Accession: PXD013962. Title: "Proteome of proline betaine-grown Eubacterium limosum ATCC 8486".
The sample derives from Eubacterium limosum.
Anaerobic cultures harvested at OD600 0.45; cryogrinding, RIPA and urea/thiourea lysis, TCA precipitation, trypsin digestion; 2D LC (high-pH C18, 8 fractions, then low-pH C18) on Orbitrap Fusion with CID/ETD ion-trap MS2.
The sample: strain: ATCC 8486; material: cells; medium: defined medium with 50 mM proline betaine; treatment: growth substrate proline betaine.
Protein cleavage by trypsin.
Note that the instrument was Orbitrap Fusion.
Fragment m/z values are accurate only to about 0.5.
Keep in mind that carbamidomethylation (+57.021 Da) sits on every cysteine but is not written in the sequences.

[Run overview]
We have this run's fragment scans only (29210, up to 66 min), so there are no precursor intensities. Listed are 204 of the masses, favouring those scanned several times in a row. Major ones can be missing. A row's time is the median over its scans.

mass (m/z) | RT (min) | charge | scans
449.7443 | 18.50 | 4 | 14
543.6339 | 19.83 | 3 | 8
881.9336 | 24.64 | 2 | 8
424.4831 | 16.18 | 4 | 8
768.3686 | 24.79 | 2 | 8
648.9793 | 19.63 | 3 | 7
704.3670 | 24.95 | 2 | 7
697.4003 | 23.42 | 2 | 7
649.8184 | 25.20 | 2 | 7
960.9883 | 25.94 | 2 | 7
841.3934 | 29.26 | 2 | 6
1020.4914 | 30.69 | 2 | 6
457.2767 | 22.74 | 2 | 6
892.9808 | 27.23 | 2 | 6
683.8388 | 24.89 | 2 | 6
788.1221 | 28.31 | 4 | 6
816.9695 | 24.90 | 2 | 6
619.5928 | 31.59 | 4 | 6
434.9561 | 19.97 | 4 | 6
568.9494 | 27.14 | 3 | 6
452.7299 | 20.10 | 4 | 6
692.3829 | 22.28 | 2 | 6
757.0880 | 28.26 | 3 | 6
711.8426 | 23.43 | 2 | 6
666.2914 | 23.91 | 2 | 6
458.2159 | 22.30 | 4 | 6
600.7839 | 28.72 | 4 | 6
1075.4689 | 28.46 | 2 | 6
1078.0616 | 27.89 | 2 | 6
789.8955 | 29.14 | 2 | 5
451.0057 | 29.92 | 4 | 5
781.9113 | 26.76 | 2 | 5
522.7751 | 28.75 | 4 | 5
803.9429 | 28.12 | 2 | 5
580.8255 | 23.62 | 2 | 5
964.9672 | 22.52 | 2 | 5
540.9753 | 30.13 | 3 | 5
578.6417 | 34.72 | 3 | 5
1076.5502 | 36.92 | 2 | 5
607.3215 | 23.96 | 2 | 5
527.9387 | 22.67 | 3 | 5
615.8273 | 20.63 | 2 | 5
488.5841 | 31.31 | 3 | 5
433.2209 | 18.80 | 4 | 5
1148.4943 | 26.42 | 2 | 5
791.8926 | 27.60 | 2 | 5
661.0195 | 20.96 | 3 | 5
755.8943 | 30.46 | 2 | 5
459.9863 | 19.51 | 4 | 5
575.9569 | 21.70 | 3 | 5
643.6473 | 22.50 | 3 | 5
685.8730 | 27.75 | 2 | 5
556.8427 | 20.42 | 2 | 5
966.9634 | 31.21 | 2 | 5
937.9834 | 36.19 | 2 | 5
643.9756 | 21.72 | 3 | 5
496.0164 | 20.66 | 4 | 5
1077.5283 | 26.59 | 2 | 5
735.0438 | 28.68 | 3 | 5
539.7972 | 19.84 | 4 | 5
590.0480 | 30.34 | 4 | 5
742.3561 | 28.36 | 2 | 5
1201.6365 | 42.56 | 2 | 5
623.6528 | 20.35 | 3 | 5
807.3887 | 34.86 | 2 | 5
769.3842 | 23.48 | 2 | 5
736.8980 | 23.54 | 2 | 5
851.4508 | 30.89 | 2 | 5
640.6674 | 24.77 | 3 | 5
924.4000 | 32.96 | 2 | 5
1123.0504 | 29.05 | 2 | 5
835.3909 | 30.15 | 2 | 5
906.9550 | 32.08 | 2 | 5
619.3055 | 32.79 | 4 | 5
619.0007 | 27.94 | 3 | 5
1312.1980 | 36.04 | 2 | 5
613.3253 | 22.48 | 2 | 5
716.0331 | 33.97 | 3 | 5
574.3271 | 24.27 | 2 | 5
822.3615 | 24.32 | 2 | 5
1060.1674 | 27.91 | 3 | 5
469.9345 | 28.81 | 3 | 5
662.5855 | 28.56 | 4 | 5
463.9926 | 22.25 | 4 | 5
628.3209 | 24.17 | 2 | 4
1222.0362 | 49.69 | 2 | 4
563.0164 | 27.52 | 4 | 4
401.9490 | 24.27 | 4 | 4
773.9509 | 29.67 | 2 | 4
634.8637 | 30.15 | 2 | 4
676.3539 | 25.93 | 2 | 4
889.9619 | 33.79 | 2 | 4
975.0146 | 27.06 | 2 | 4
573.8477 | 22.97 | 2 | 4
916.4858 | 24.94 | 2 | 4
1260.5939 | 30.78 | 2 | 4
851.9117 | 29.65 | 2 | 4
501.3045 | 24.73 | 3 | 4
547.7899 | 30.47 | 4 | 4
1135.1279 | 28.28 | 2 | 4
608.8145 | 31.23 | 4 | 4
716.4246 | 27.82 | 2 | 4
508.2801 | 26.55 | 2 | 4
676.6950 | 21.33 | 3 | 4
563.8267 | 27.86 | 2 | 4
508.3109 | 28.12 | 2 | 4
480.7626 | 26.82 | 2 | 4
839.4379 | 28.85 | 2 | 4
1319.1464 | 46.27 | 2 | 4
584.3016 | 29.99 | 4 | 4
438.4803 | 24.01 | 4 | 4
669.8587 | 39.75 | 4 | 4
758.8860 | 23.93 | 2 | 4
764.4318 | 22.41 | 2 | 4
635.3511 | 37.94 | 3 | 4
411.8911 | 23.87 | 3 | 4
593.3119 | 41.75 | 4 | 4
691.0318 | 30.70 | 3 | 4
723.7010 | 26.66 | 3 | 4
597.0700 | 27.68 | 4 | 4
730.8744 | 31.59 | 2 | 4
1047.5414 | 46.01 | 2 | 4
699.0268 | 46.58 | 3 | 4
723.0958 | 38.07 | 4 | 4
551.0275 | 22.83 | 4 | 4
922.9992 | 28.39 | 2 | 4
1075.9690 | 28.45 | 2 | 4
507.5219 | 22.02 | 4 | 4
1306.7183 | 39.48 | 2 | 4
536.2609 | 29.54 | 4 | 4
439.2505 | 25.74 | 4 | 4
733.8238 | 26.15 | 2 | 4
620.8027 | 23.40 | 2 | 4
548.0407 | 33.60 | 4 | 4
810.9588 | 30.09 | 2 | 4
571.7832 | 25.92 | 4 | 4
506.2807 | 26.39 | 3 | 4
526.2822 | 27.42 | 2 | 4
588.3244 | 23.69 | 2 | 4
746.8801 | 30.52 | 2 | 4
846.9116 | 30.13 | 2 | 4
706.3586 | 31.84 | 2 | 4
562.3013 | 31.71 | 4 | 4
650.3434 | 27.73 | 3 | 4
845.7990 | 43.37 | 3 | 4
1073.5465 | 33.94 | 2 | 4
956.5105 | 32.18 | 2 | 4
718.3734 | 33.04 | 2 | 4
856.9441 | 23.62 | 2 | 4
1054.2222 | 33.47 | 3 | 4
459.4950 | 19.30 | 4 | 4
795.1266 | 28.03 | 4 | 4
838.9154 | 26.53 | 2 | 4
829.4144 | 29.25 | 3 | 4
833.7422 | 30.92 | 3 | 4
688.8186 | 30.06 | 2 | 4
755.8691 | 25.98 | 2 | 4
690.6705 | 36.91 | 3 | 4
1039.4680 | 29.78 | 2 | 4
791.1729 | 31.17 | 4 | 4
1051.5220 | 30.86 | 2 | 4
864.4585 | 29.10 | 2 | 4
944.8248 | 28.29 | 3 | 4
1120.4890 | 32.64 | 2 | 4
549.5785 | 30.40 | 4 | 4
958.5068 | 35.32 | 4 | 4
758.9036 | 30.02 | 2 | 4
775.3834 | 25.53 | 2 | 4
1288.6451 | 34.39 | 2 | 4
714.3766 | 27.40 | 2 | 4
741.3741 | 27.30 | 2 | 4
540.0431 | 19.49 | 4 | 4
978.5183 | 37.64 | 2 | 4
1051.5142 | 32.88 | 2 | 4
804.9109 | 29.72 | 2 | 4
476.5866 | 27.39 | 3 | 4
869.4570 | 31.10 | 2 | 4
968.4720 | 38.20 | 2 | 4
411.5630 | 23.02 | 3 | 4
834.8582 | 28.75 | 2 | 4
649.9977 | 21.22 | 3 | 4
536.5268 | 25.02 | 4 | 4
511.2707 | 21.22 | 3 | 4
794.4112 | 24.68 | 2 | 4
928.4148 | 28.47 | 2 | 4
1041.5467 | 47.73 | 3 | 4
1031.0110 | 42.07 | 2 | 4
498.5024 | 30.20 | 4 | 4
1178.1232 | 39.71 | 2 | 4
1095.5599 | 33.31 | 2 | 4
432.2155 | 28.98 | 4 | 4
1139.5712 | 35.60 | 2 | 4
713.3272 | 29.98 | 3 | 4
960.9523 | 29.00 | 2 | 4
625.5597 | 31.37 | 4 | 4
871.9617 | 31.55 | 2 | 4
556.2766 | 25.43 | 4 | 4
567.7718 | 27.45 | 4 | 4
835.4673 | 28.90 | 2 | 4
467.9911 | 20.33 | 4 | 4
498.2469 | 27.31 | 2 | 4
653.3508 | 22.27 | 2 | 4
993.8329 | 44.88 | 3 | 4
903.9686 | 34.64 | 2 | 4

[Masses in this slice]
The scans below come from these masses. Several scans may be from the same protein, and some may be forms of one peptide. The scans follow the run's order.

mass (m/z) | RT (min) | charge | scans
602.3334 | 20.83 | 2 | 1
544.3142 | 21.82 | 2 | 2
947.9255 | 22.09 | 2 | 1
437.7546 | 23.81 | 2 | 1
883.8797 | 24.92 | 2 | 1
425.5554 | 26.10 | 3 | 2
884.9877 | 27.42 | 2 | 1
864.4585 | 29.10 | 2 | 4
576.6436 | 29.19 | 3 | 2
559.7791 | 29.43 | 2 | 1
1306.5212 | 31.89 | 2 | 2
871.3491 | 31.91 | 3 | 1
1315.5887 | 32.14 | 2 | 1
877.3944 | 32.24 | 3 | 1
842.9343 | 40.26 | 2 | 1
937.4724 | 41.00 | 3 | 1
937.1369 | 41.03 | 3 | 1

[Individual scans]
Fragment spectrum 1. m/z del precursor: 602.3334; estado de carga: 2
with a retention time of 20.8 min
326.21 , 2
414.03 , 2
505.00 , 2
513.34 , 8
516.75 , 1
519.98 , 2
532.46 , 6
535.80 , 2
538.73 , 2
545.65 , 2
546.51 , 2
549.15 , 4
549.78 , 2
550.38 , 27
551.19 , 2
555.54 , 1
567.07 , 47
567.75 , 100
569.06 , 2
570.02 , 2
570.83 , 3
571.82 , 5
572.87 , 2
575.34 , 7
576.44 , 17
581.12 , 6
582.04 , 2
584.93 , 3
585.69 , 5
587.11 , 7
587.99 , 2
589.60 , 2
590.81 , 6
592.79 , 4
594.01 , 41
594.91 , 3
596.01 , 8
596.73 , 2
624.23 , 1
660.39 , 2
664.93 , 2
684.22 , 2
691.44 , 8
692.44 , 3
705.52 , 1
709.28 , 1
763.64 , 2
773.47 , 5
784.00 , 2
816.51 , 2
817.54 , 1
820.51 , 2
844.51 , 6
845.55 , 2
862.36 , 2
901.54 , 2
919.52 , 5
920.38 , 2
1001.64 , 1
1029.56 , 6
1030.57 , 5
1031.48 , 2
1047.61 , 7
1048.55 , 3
Likeliest peptide: RQVEFLAGQR
Chance of being right: 0.99
Fragment assignments:
ion	m/z
y6	691.44
y8	919.52
y9	1047.61
b4	513.34
b5	660.39
b6	773.47
b7	844.51
y6 M+1	692.44
b7 M+1	845.55
y8 M+1	920.38
y9 M+1	1048.55

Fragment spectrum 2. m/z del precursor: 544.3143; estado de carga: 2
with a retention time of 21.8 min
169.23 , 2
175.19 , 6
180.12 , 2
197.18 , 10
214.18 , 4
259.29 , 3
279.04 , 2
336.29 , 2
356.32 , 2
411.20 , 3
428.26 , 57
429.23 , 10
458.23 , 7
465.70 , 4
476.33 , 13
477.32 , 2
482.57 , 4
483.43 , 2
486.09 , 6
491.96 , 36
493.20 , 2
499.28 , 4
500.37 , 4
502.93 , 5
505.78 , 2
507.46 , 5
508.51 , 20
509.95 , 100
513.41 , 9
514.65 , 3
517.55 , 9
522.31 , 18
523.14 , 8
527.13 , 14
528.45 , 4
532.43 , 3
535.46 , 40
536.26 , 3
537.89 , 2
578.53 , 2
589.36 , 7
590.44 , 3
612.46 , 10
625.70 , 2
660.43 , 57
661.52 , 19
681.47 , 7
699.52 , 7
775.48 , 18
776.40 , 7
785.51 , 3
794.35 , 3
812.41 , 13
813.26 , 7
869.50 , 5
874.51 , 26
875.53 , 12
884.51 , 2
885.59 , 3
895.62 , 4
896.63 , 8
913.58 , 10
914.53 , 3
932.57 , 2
Likeliest peptide: GRVDALSLTR
Chance of being right: 0.99
Fragment assignments:
ion	m/z
y1	175.19
y4	476.33
y5	589.36
y6	660.43
y7	775.48
y8	874.51
b2	214.18
b4	428.26
b5	499.28
b6	612.46
b7	699.52
b8	812.41
b9	913.58
y4-H2O	458.23
b2-NH3	197.18
b4-NH3	411.20
b7-H2O	681.47
b9-H2O	895.62
a9	885.59
p-H2O^2	535.46
b4 M+1	429.23
y4 M+1	477.32
y5 M+1	590.44
y6 M+1	661.52
y7 M+1	776.40
b8 M+1	813.26
y8 M+1	875.53
b9 M+1	914.53

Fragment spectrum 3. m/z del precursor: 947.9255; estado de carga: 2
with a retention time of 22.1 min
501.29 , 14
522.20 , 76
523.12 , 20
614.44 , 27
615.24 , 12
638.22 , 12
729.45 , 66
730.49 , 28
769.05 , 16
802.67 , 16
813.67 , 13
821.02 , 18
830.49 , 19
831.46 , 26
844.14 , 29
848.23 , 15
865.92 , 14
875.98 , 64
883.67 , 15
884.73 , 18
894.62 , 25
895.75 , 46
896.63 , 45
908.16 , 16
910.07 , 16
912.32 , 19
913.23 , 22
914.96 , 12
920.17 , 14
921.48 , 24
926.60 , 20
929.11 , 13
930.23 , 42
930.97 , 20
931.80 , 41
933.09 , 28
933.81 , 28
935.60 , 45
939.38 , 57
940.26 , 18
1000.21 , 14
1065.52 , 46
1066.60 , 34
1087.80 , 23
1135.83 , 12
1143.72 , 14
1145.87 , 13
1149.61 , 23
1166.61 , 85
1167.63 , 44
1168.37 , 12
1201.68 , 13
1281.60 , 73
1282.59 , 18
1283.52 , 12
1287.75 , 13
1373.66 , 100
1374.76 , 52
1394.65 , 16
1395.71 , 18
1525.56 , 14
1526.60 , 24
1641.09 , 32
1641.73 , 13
Likeliest peptide: KAGIMIDTPCNGN[Deamidated]GTCGK
Chance of being right: 0.98
Fragment assignments:
ion	m/z
y5	522.20
y10	1065.52
y11	1166.61
y12	1281.60
y13	1394.65
y14	1525.56
b5	501.29
b6	614.44
b7	729.45
b8	830.49
b11	1201.68
b13	1373.66
p-H2O^2	939.38
y5 M+1	523.12
b7 M+1	730.49
y10 M+1	1066.60
y11 M+1	1167.63
y12 M+1	1282.59
b13 M+1	1374.76

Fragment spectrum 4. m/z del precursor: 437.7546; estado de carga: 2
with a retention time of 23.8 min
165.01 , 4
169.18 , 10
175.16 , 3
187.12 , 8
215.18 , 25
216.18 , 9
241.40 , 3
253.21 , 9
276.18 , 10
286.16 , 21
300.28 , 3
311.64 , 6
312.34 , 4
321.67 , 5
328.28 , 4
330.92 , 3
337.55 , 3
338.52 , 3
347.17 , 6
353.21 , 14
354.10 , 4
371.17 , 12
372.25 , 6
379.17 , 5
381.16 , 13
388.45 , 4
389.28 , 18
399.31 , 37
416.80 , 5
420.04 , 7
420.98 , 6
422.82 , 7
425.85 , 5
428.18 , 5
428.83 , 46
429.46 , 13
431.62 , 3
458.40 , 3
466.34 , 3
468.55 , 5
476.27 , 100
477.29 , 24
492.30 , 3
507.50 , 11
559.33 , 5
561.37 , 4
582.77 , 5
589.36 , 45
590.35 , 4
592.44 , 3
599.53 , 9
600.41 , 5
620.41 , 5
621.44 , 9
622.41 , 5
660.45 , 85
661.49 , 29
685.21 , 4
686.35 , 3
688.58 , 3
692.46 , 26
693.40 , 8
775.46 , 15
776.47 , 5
Against scan 2, this peptide measures about 213.12 Da lighter. The peaks in common include scan 2's y1, y4, y5, y6 and y7. Shifted by that mass: scan 2's b4 to 215.18 (b2 here), b5 to 286.16 (b3 here), b6 to 399.31 (b4 here).
Likeliest peptide: VDALSLTR
Chance of being right: 0.99
Fragment assignments:
ion	m/z
y1	175.16
y2	276.18
y3	389.28
y4	476.27
y5	589.36
y6	660.45
y7	775.46
b2	215.18
b3	286.16
b4	399.31
b4-H2O	381.16
a2	187.12
p-H2O^2	428.83
y4 M+1	477.29
y5 M+1	590.35
y6 M+1	661.49
y7 M+1	776.47

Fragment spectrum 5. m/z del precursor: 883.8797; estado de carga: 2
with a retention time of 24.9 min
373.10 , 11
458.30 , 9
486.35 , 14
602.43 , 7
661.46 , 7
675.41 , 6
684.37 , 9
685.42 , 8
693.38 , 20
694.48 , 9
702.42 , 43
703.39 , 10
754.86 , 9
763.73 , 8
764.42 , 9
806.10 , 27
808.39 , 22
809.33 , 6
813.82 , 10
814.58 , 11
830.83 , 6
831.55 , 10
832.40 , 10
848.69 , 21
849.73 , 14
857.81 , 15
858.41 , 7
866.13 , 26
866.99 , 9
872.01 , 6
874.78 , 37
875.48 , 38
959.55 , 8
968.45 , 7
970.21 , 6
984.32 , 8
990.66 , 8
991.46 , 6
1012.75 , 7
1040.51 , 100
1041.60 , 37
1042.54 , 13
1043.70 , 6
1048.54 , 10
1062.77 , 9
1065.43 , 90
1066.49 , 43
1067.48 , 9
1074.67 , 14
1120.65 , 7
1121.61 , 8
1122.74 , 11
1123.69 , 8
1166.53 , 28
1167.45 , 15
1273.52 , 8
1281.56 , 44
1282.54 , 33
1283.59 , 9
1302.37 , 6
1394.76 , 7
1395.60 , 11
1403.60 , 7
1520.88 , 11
Relative to scan 3, this peptide measures about 128.09 Da lighter. Shared peaks include that scan's y10, y11, y12 and y13. Moved by the same mass: scan 3's b6 to 486.35 (b5 here), b8 to 702.42 (b7 here).
Likeliest peptide: AGIMIDTPCN[Deamidated]GNGTCGK
Chance of being right: 0.95
Fragment assignments:
ion	m/z
y7	693.38
y8	808.39
y9	968.45
y10	1065.43
y11	1166.53
y12	1281.56
y13	1394.76
y16^2	848.69
b5	486.35
b7	702.42
b9	959.55
b10	1074.67
b14	1403.60
y7-H2O	675.41
y10-NH3	1048.54
b7-H2O	684.37
a5	458.30
p-H2O^2	874.78
y7 M+1	694.48
b7 M+1	703.39
y8 M+1	809.33
y10 M+1	1066.49
y11 M+1	1167.45
y12 M+1	1282.54

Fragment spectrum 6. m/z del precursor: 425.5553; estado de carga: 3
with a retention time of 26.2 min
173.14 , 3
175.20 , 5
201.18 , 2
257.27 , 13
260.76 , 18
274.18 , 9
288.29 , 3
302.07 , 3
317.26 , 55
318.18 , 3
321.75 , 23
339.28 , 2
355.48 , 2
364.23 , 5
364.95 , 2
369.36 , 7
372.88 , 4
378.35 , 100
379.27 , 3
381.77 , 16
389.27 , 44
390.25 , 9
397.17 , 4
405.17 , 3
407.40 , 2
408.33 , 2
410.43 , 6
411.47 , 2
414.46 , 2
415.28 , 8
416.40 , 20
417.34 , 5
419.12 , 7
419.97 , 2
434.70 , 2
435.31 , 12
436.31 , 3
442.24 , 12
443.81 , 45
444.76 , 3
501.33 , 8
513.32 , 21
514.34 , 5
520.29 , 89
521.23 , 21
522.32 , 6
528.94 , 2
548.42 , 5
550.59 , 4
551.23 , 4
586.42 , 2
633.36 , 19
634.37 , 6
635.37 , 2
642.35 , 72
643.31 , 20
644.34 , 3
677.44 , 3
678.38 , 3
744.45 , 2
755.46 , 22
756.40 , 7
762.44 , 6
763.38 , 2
Likeliest peptide: RGDIAEIMDVR
Chance of being right: 0.99
Fragment assignments:
ion	m/z
y1	175.20
y2	274.18
y3	389.27
y4	520.29
y4^2	260.76
y5	633.36
y5^2	317.26
y6	762.44
y6^2	381.77
b4	442.24
b5	513.32
b5^2	257.27
b6	642.35
b6^2	321.75
b7	755.46
b7^2	378.35
b8^2	443.81
b9^2	501.33
y3 M+1	390.25
b5 M+1	514.34
y4 M+1	521.23
y5 M+1	634.37
b6 M+1	643.31
b7 M+1	756.40
y6 M+1	763.38

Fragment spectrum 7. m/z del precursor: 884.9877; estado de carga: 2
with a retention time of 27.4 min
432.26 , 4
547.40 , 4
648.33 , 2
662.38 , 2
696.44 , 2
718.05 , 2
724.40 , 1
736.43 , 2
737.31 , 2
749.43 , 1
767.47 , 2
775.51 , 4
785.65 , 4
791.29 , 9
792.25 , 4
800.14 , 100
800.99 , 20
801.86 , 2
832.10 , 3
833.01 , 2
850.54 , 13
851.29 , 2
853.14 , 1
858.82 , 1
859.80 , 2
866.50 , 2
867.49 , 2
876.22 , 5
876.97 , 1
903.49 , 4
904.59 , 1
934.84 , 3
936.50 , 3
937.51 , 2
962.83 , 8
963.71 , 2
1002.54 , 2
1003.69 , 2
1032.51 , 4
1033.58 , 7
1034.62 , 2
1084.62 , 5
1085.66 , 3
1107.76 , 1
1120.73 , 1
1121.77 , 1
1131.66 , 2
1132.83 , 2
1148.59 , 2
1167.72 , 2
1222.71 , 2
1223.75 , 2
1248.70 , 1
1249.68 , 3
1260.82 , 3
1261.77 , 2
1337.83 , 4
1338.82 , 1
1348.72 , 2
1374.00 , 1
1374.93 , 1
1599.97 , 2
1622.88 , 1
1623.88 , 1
Likeliest peptide: AVPGAIEEVKIDDATLK
Chance of being right: 0.99
Fragment assignments:
ion	m/z
y4	432.26
y5	547.40
y6	662.38
y7	775.51
y8	903.49
y9	1002.54
y11	1260.82
y15^2	800.14
b9	866.50
b12	1222.71
b13	1337.83
y15-H2O^2	791.29
p-H2O^2	876.22
y8 M+1	904.59
y9 M+1	1003.69
b12 M+1	1223.75
y11 M+1	1261.77
b13 M+1	1338.82

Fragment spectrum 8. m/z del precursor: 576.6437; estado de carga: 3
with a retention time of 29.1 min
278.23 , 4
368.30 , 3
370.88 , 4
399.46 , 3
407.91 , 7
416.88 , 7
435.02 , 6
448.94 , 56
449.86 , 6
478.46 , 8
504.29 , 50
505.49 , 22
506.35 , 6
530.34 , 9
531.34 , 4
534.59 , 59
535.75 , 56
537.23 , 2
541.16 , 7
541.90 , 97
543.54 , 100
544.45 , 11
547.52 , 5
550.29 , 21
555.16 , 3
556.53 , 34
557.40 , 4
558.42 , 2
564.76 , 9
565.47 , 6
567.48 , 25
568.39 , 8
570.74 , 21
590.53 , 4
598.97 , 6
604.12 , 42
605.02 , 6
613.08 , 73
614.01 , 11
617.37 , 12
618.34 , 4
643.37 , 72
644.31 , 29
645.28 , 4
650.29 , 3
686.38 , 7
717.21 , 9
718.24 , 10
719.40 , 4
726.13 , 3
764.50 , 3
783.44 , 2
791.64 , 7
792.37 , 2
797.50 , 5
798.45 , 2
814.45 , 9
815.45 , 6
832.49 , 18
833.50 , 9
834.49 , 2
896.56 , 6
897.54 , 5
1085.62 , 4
Likeliest peptide: REPFIPGVNTIPEMK
Chance of being right: 0.99
Fragment assignments:
ion	m/z
y2	278.23
y4	504.29
y5	617.37
y7	832.49
y7^2	416.88
y10	1085.62
y10^2	543.54
b4	530.34
b5	643.37
b6^2	370.88
b7	797.50
b7^2	399.46
b8	896.56
b8^2	448.94
b10^2	556.53
b11^2	613.08
b13^2	726.13
b14^2	791.64
y7-H2O	814.45
p-H2O^3	570.74
b4 M+1	531.34
y5 M+1	618.34
b5 M+1	644.31
b7 M+1	798.45
y7 M+1	833.50
b8 M+1	897.54

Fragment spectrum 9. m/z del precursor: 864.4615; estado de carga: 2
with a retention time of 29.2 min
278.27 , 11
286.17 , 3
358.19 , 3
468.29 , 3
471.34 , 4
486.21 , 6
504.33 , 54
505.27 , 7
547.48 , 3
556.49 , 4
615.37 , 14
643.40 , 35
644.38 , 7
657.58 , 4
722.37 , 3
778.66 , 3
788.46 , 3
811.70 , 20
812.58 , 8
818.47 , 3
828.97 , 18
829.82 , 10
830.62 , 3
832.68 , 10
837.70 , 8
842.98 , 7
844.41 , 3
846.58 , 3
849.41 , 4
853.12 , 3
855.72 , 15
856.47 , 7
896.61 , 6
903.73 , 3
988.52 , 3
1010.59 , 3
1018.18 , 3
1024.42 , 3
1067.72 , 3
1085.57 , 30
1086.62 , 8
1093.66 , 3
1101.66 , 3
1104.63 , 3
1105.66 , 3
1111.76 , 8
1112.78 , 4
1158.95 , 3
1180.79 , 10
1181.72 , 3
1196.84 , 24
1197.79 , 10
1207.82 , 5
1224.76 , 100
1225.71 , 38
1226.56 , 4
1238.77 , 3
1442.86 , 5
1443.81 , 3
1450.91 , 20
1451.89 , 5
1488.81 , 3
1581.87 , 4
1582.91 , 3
The same neutral mass as scan 8, in a different charge state and at about the same time. The peaks in common include scan 8's b5, b8, y2, y4, y7 and y10.
Likeliest peptide: REPFIPGVNTIPEMK
Chance of being right: 0.99
Fragment assignments:
ion	m/z
y2	278.27
y4	504.33
y7	832.68
y9	988.52
y10	1085.57
y13	1442.86
b2	286.17
b5	643.40
b8	896.61
b9	1010.59
b10	1111.76
b11	1224.76
b13	1450.91
b14	1581.87
y10-H2O	1067.72
y11-H2O	1180.79
b10-H2O	1093.66
b11-NH3	1207.82
a5	615.37
a11	1196.84
p-H2O^2	855.72
y4 M+1	505.27
b5 M+1	644.38
y10 M+1	1086.62
b10 M+1	1112.78
b11 M+1	1225.71
y13 M+1	1443.81
b13 M+1	1451.89
b14 M+1	1582.91

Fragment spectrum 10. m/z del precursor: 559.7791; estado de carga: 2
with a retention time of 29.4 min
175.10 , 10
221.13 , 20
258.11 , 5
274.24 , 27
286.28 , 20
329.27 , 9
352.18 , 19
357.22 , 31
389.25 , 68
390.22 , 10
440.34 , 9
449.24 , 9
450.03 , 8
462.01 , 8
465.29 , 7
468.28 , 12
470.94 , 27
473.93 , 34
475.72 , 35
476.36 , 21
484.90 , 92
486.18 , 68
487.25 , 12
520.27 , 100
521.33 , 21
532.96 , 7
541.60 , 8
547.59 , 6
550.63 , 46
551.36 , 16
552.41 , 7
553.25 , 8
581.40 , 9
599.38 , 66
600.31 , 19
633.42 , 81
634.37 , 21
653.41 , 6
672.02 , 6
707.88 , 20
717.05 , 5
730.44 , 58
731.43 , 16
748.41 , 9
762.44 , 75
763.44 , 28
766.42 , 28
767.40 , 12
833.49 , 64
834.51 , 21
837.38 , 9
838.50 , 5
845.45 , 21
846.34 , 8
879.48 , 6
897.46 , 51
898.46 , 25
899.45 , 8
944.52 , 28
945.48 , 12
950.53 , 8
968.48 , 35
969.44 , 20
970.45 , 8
Relative to scan 6, this peptide measures about 156.10 Da lighter. The peaks in common include scan 6's y1, y2, y3, y4, y5 and y6. Shifted by that mass: scan 6's b4 to 286.28 (b3 here), b5 to 357.22 (b4 here), b6 to 486.18 (b5 here), b7 to 599.38 (b6 here).
Likeliest peptide: GDIAEIMDVR
Chance of being right: 0.99
Fragment assignments:
ion	m/z
y1	175.10
y2	274.24
y3	389.25
y4	520.27
y5	633.42
y6	762.44
y7	833.49
y8^2	473.93
b3	286.28
b4	357.22
b5	486.18
b6	599.38
b7	730.44
b8	845.45
b9	944.52
b5-H2O	468.28
b6-H2O	581.40
a3	258.11
a4	329.27
p-H2O^2	550.63
y3 M+1	390.22
b5 M+1	487.25
y4 M+1	521.33
b6 M+1	600.31
y5 M+1	634.37
b7 M+1	731.43
y6 M+1	763.44
y7 M+1	834.51
b8 M+1	846.34
b9 M+1	945.48

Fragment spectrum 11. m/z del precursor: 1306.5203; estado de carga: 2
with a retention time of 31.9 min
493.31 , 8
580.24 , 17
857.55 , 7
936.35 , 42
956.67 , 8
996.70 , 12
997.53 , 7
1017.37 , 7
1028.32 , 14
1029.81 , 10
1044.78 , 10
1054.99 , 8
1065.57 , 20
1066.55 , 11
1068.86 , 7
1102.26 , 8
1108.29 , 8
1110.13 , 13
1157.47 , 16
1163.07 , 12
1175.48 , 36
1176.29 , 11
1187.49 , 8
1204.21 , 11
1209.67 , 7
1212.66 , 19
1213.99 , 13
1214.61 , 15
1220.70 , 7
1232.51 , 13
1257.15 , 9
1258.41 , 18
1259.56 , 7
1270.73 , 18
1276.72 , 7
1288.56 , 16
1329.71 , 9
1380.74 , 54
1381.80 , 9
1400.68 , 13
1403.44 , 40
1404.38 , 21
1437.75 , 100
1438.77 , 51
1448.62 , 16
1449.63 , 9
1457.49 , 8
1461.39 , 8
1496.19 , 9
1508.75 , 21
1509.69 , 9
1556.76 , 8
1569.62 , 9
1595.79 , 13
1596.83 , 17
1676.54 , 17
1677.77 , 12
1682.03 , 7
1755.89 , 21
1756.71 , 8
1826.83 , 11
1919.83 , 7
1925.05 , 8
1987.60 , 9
Likeliest peptide: DFMMTCACSAGPAFEGGEISCGTR
Chance of being right: 0.99
Fragment assignments:
ion	m/z
y4	493.31
y5	580.24
y9	936.35
y10	1065.57
y11	1212.66
y13	1380.74
y14	1437.75
y15	1508.75
y16	1595.79
y17	1755.89
y18	1826.83
y20^2	1044.78
y21^2	1110.13
b7	857.55
b8	1017.37
b10	1175.48
b11	1232.51
b13	1400.68
b18	1919.83
b10-H2O	1157.47
b11-H2O	1214.61
y10 M+1	1066.55
b10 M+1	1176.29
y13 M+1	1381.80
y14 M+1	1438.77
y15 M+1	1509.69
y17 M+1	1756.71

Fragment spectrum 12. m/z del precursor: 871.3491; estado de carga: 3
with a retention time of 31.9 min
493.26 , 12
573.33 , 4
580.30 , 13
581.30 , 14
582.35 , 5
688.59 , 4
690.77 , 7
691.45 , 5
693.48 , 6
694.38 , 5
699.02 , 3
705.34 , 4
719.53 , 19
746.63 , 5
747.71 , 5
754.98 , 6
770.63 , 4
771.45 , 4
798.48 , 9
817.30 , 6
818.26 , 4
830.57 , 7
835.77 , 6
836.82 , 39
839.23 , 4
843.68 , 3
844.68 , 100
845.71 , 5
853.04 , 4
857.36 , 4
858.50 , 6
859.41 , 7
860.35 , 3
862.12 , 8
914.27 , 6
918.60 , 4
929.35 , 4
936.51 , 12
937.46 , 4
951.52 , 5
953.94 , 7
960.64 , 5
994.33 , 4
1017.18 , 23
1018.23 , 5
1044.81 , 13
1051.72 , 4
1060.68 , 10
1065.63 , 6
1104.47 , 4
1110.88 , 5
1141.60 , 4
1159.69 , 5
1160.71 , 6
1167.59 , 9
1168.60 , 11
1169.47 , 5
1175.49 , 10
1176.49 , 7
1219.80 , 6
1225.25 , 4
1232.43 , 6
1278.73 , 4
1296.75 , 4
The same neutral mass as scan 11, in a different charge state and at about the same time. Shared peaks include scan 11's b7, b10, b11, y4, y5, y9, y10 and y20^2.
Likeliest peptide: DFMMTCACSAGPAFEGGEISCGTR
Chance of being right: 0.99
Fragment assignments:
ion	m/z
y4	493.26
y5	580.30
y6	693.48
y9	936.51
y10	1065.63
y14^2	719.53
y15^2	754.98
y16^2	798.48
y20^2	1044.81
b7	857.36
b9	1104.47
b10	1175.49
b11	1232.43
b19^2	1017.18
b20^2	1060.68
y9 M+1	937.46
b10 M+1	1176.49

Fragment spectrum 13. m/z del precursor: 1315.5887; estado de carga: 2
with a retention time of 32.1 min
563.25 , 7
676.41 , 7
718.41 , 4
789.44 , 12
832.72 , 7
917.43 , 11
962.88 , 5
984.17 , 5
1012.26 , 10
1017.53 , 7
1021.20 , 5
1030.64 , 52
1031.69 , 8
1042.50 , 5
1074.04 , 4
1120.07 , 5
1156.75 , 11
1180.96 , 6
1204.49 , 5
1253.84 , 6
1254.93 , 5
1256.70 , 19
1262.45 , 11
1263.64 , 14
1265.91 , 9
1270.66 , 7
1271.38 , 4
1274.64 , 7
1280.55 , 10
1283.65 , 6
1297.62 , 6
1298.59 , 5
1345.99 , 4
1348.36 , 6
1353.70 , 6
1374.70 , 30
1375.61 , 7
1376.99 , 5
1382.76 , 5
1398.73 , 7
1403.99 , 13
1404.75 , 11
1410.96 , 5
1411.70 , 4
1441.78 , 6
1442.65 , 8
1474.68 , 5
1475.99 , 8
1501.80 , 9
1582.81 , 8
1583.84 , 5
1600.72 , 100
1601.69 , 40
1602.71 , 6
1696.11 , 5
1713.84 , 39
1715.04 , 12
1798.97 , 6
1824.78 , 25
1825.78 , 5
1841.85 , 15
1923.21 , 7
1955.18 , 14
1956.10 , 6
Likeliest peptide: LCCEIIQLPEPTNDDNLADEDR
Chance of being right: 0.90
Fragment assignments:
ion	m/z
y6	718.41
y12	1374.70
y14	1600.72
y15	1713.84
y16	1841.85
b4	563.25
b5	676.41
b6	789.44
b7	917.43
b8	1030.64
b10	1256.70
b11	1353.70
b15	1798.97
y14-H2O	1582.81
y16-NH3	1824.78
b8 M+1	1031.69
y12 M+1	1375.61
y14-H2O M+1	1583.84
y14 M+1	1601.69
y16-NH3 M+1	1825.78

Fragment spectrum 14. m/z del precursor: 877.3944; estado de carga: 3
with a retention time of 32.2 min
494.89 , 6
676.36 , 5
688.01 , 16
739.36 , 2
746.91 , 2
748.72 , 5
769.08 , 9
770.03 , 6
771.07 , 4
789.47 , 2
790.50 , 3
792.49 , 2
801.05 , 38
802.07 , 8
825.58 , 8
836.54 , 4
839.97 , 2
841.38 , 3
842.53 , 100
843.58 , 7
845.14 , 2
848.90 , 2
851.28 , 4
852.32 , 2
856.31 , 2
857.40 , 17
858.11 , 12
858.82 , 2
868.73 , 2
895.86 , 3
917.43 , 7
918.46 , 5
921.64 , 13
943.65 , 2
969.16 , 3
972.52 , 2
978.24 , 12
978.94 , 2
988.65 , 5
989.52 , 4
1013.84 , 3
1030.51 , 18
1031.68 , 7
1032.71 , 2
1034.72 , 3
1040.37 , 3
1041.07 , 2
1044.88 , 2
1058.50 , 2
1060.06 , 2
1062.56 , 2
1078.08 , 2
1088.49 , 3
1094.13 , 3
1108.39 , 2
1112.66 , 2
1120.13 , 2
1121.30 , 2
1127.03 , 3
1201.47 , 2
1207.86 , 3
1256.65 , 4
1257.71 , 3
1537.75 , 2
The same neutral mass as scan 13, in a different charge state and at about the same time. The peaks in common include that scan's b5, b6, b7, b8 and b10.
Likeliest peptide: LCCEIIQLPEPTNDDNLADEDR
Chance of being right: 0.90
Fragment assignments:
ion	m/z
y9	1062.56
y12^2	688.01
y14^2	801.05
y15^2	857.40
y16^2	921.64
y17^2	978.24
y18^2	1034.72
b5	676.36
b6	789.47
b7	917.43
b8	1030.51
b10	1256.65
b14^2	842.53
b7 M+1	918.46
b8 M+1	1031.68
b10 M+1	1257.71

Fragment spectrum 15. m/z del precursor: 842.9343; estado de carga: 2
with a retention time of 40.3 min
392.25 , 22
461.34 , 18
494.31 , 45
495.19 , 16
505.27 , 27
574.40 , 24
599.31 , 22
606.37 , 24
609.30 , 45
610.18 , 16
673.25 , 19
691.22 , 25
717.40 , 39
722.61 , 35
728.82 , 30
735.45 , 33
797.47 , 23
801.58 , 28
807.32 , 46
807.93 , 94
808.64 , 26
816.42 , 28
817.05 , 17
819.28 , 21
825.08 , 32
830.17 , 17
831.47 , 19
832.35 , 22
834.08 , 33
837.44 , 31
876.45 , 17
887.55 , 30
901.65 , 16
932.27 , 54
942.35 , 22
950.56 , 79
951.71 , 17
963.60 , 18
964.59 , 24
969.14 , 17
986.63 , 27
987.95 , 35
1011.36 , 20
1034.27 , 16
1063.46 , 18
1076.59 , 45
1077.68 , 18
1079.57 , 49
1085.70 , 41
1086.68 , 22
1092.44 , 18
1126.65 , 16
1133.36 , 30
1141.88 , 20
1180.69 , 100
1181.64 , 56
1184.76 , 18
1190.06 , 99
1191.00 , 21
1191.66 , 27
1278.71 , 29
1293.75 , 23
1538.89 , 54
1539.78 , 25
Likeliest peptide: DIYITEIDIDSFIK
Chance of being right: 0.99
Fragment assignments:
ion	m/z
y4	494.31
y5	609.30
y6	722.61
y7	837.44
y8	950.56
y9	1079.57
y10	1180.69
y11	1293.75
y12^2	728.82
b3	392.25
b4	505.27
b5	606.37
b6	735.45
b8	963.60
b9	1076.59
b10	1191.66
b11	1278.71
b13	1538.89
b6-H2O	717.40
p-H2O^2	834.08
y4 M+1	495.19
y5 M+1	610.18
y8 M+1	951.71
b9 M+1	1077.68
y10 M+1	1181.64
b13 M+1	1539.78

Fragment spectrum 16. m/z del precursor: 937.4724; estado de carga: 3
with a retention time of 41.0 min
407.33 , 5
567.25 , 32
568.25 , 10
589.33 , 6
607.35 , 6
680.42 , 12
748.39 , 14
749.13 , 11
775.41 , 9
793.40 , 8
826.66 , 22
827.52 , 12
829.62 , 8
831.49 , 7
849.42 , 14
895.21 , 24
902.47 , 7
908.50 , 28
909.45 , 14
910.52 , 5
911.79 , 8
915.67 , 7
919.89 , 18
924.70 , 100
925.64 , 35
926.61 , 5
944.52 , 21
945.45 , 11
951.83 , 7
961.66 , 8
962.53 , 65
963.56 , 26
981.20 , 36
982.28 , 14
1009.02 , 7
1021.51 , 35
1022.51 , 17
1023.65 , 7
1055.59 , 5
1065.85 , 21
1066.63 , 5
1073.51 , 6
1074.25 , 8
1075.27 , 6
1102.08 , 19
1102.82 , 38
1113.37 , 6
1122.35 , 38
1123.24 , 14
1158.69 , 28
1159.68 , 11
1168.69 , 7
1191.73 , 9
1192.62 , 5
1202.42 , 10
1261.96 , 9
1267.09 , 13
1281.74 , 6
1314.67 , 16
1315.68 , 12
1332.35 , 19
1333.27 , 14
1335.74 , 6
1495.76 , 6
Likeliest peptide: ASFSTIGGQIPVGVCGSGIIDLICEMK isolated at M+1
Chance of being right: 0.99
Fragment assignments:
ion	m/z
y3	407.33
y4	567.25
y5	680.42
y6	793.40
y7	908.50
y8	1021.51
y10	1191.73
y12	1335.74
y13	1495.76
y13^2	748.39
y15^2	826.66
y17^2	924.70
y18^2	981.20
y20^2	1073.51
y21^2	1102.08
b6	607.35
b9	849.42
b10	962.53
b14	1314.67
b19^2	895.21
b21^2	1009.02
b22^2	1065.85
b23^2	1122.35
b24^2	1202.42
b25^2	1267.09
b26^2	1332.35
y6-H2O	775.41
y17-H2O^2	915.67
b6-H2O	589.33
b9-H2O	831.49
b10-H2O	944.52
b18-H2O^2	829.62
b12 or y22^2	1158.69
y4 M+1	568.25
y7 M+1	909.45
b10 M+1	963.56
y8 M+1	1022.51
y10 M+1	1192.62
b14 M+1	1315.68

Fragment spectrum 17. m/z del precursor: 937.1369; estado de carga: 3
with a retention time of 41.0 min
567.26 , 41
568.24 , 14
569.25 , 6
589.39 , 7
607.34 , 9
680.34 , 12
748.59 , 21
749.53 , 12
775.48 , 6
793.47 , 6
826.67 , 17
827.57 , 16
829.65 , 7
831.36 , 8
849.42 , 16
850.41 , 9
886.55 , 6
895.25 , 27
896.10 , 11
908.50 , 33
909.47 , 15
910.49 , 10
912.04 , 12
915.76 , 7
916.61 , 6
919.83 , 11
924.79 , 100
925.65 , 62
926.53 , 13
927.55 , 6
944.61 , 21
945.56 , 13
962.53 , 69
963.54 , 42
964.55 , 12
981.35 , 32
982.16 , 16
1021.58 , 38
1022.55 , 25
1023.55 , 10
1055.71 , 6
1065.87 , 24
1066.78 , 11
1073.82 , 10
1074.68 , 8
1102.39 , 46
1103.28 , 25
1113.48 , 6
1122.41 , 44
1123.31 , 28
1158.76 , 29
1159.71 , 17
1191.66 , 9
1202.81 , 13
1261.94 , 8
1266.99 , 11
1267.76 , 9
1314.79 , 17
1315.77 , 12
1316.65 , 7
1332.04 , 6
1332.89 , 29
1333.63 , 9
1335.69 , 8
Likeliest peptide: ASFSTIGGQIPVGVCGSGIIDLICEMK
Chance of being right: 0.99
Fragment assignments:
ion	m/z
y4	567.26
y5	680.34
y6	793.47
y7	908.50
y8	1021.58
y10	1191.66
y12	1335.69
y13^2	748.59
y15^2	826.67
y17^2	924.79
y18^2	981.35
y20^2	1073.82
y21^2	1102.39
b6	607.34
b9	849.42
b10	962.53
b14	1314.79
b19^2	895.25
b22^2	1065.87
b23^2	1122.41
b25^2	1266.99
y6-H2O	775.48
b6-H2O	589.39
b10-H2O	944.61
b18-H2O^2	829.65
y22^2 or b12	1158.76
y4 M+1	568.24
b9 M+1	850.41
y7 M+1	909.47
b10 M+1	963.54
y8 M+1	1022.55
b14 M+1	1315.77

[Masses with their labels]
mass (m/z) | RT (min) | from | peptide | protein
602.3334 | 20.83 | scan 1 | RQVEFLAGQR | Ferredoxin (A0AAC9QTU0)
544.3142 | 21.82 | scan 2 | GRVDALSLTR | Ferredoxin (A0AAC9QTU0)
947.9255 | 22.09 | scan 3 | KAGIMIDTPCNGN[Deamidated]GTCGK | Ferredoxin (A0AAC9QTU0)
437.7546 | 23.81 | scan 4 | VDALSLTR | Ferredoxin (A0AAC9QTU0)
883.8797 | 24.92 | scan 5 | AGIMIDTPCN[Deamidated]GNGTCGK | Ferredoxin (A0AAC9QTU0)
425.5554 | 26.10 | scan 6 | RGDIAEIMDVR | Ferredoxin (A0AAC9QTU0)
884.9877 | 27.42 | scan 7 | AVPGAIEEVKIDDATLK | Ferredoxin (A0AAC9QTU0)
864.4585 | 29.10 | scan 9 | REPFIPGVNTIPEMK | Ferredoxin (A0AAC9QTU0)
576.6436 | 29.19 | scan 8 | REPFIPGVNTIPEMK | Ferredoxin (A0AAC9QTU0)
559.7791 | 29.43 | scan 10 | GDIAEIMDVR | Ferredoxin (A0AAC9QTU0)
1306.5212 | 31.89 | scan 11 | DFMMTCACSAGPAFEGGEISCGTR | Ferredoxin (A0AAC9QTU0)
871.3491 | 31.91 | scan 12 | DFMMTCACSAGPAFEGGEISCGTR | Ferredoxin (A0AAC9QTU0)
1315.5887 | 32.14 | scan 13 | LCCEIIQLPEPTNDDNLADEDR | Ferredoxin (A0AAC9QTU0)
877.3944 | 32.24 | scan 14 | LCCEIIQLPEPTNDDNLADEDR | Ferredoxin (A0AAC9QTU0)
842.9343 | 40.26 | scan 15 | DIYITEIDIDSFIK | Ferredoxin (A0AAC9QTU0)
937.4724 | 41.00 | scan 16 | ASFSTIGGQIPVGVCGSGIIDLICEMK isolated at M+1 | Ferredoxin (A0AAC9QTU0)
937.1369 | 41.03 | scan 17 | ASFSTIGGQIPVGVCGSGIIDLICEMK | Ferredoxin (A0AAC9QTU0)

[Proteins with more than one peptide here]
- Scans 1, 2, 3, 4, 5, 6, 7, 8, 9, 10, 11, 12, 13, 14, 15, 16 and 17: 13 peptides of Ferredoxin (B2M23_08375, A0AAC9QTU0). These scans cover residues 12-21, 30-47, 55-64, 132-153, 195-205, 323-337, 398-465 and 508-521 of its 641 residues.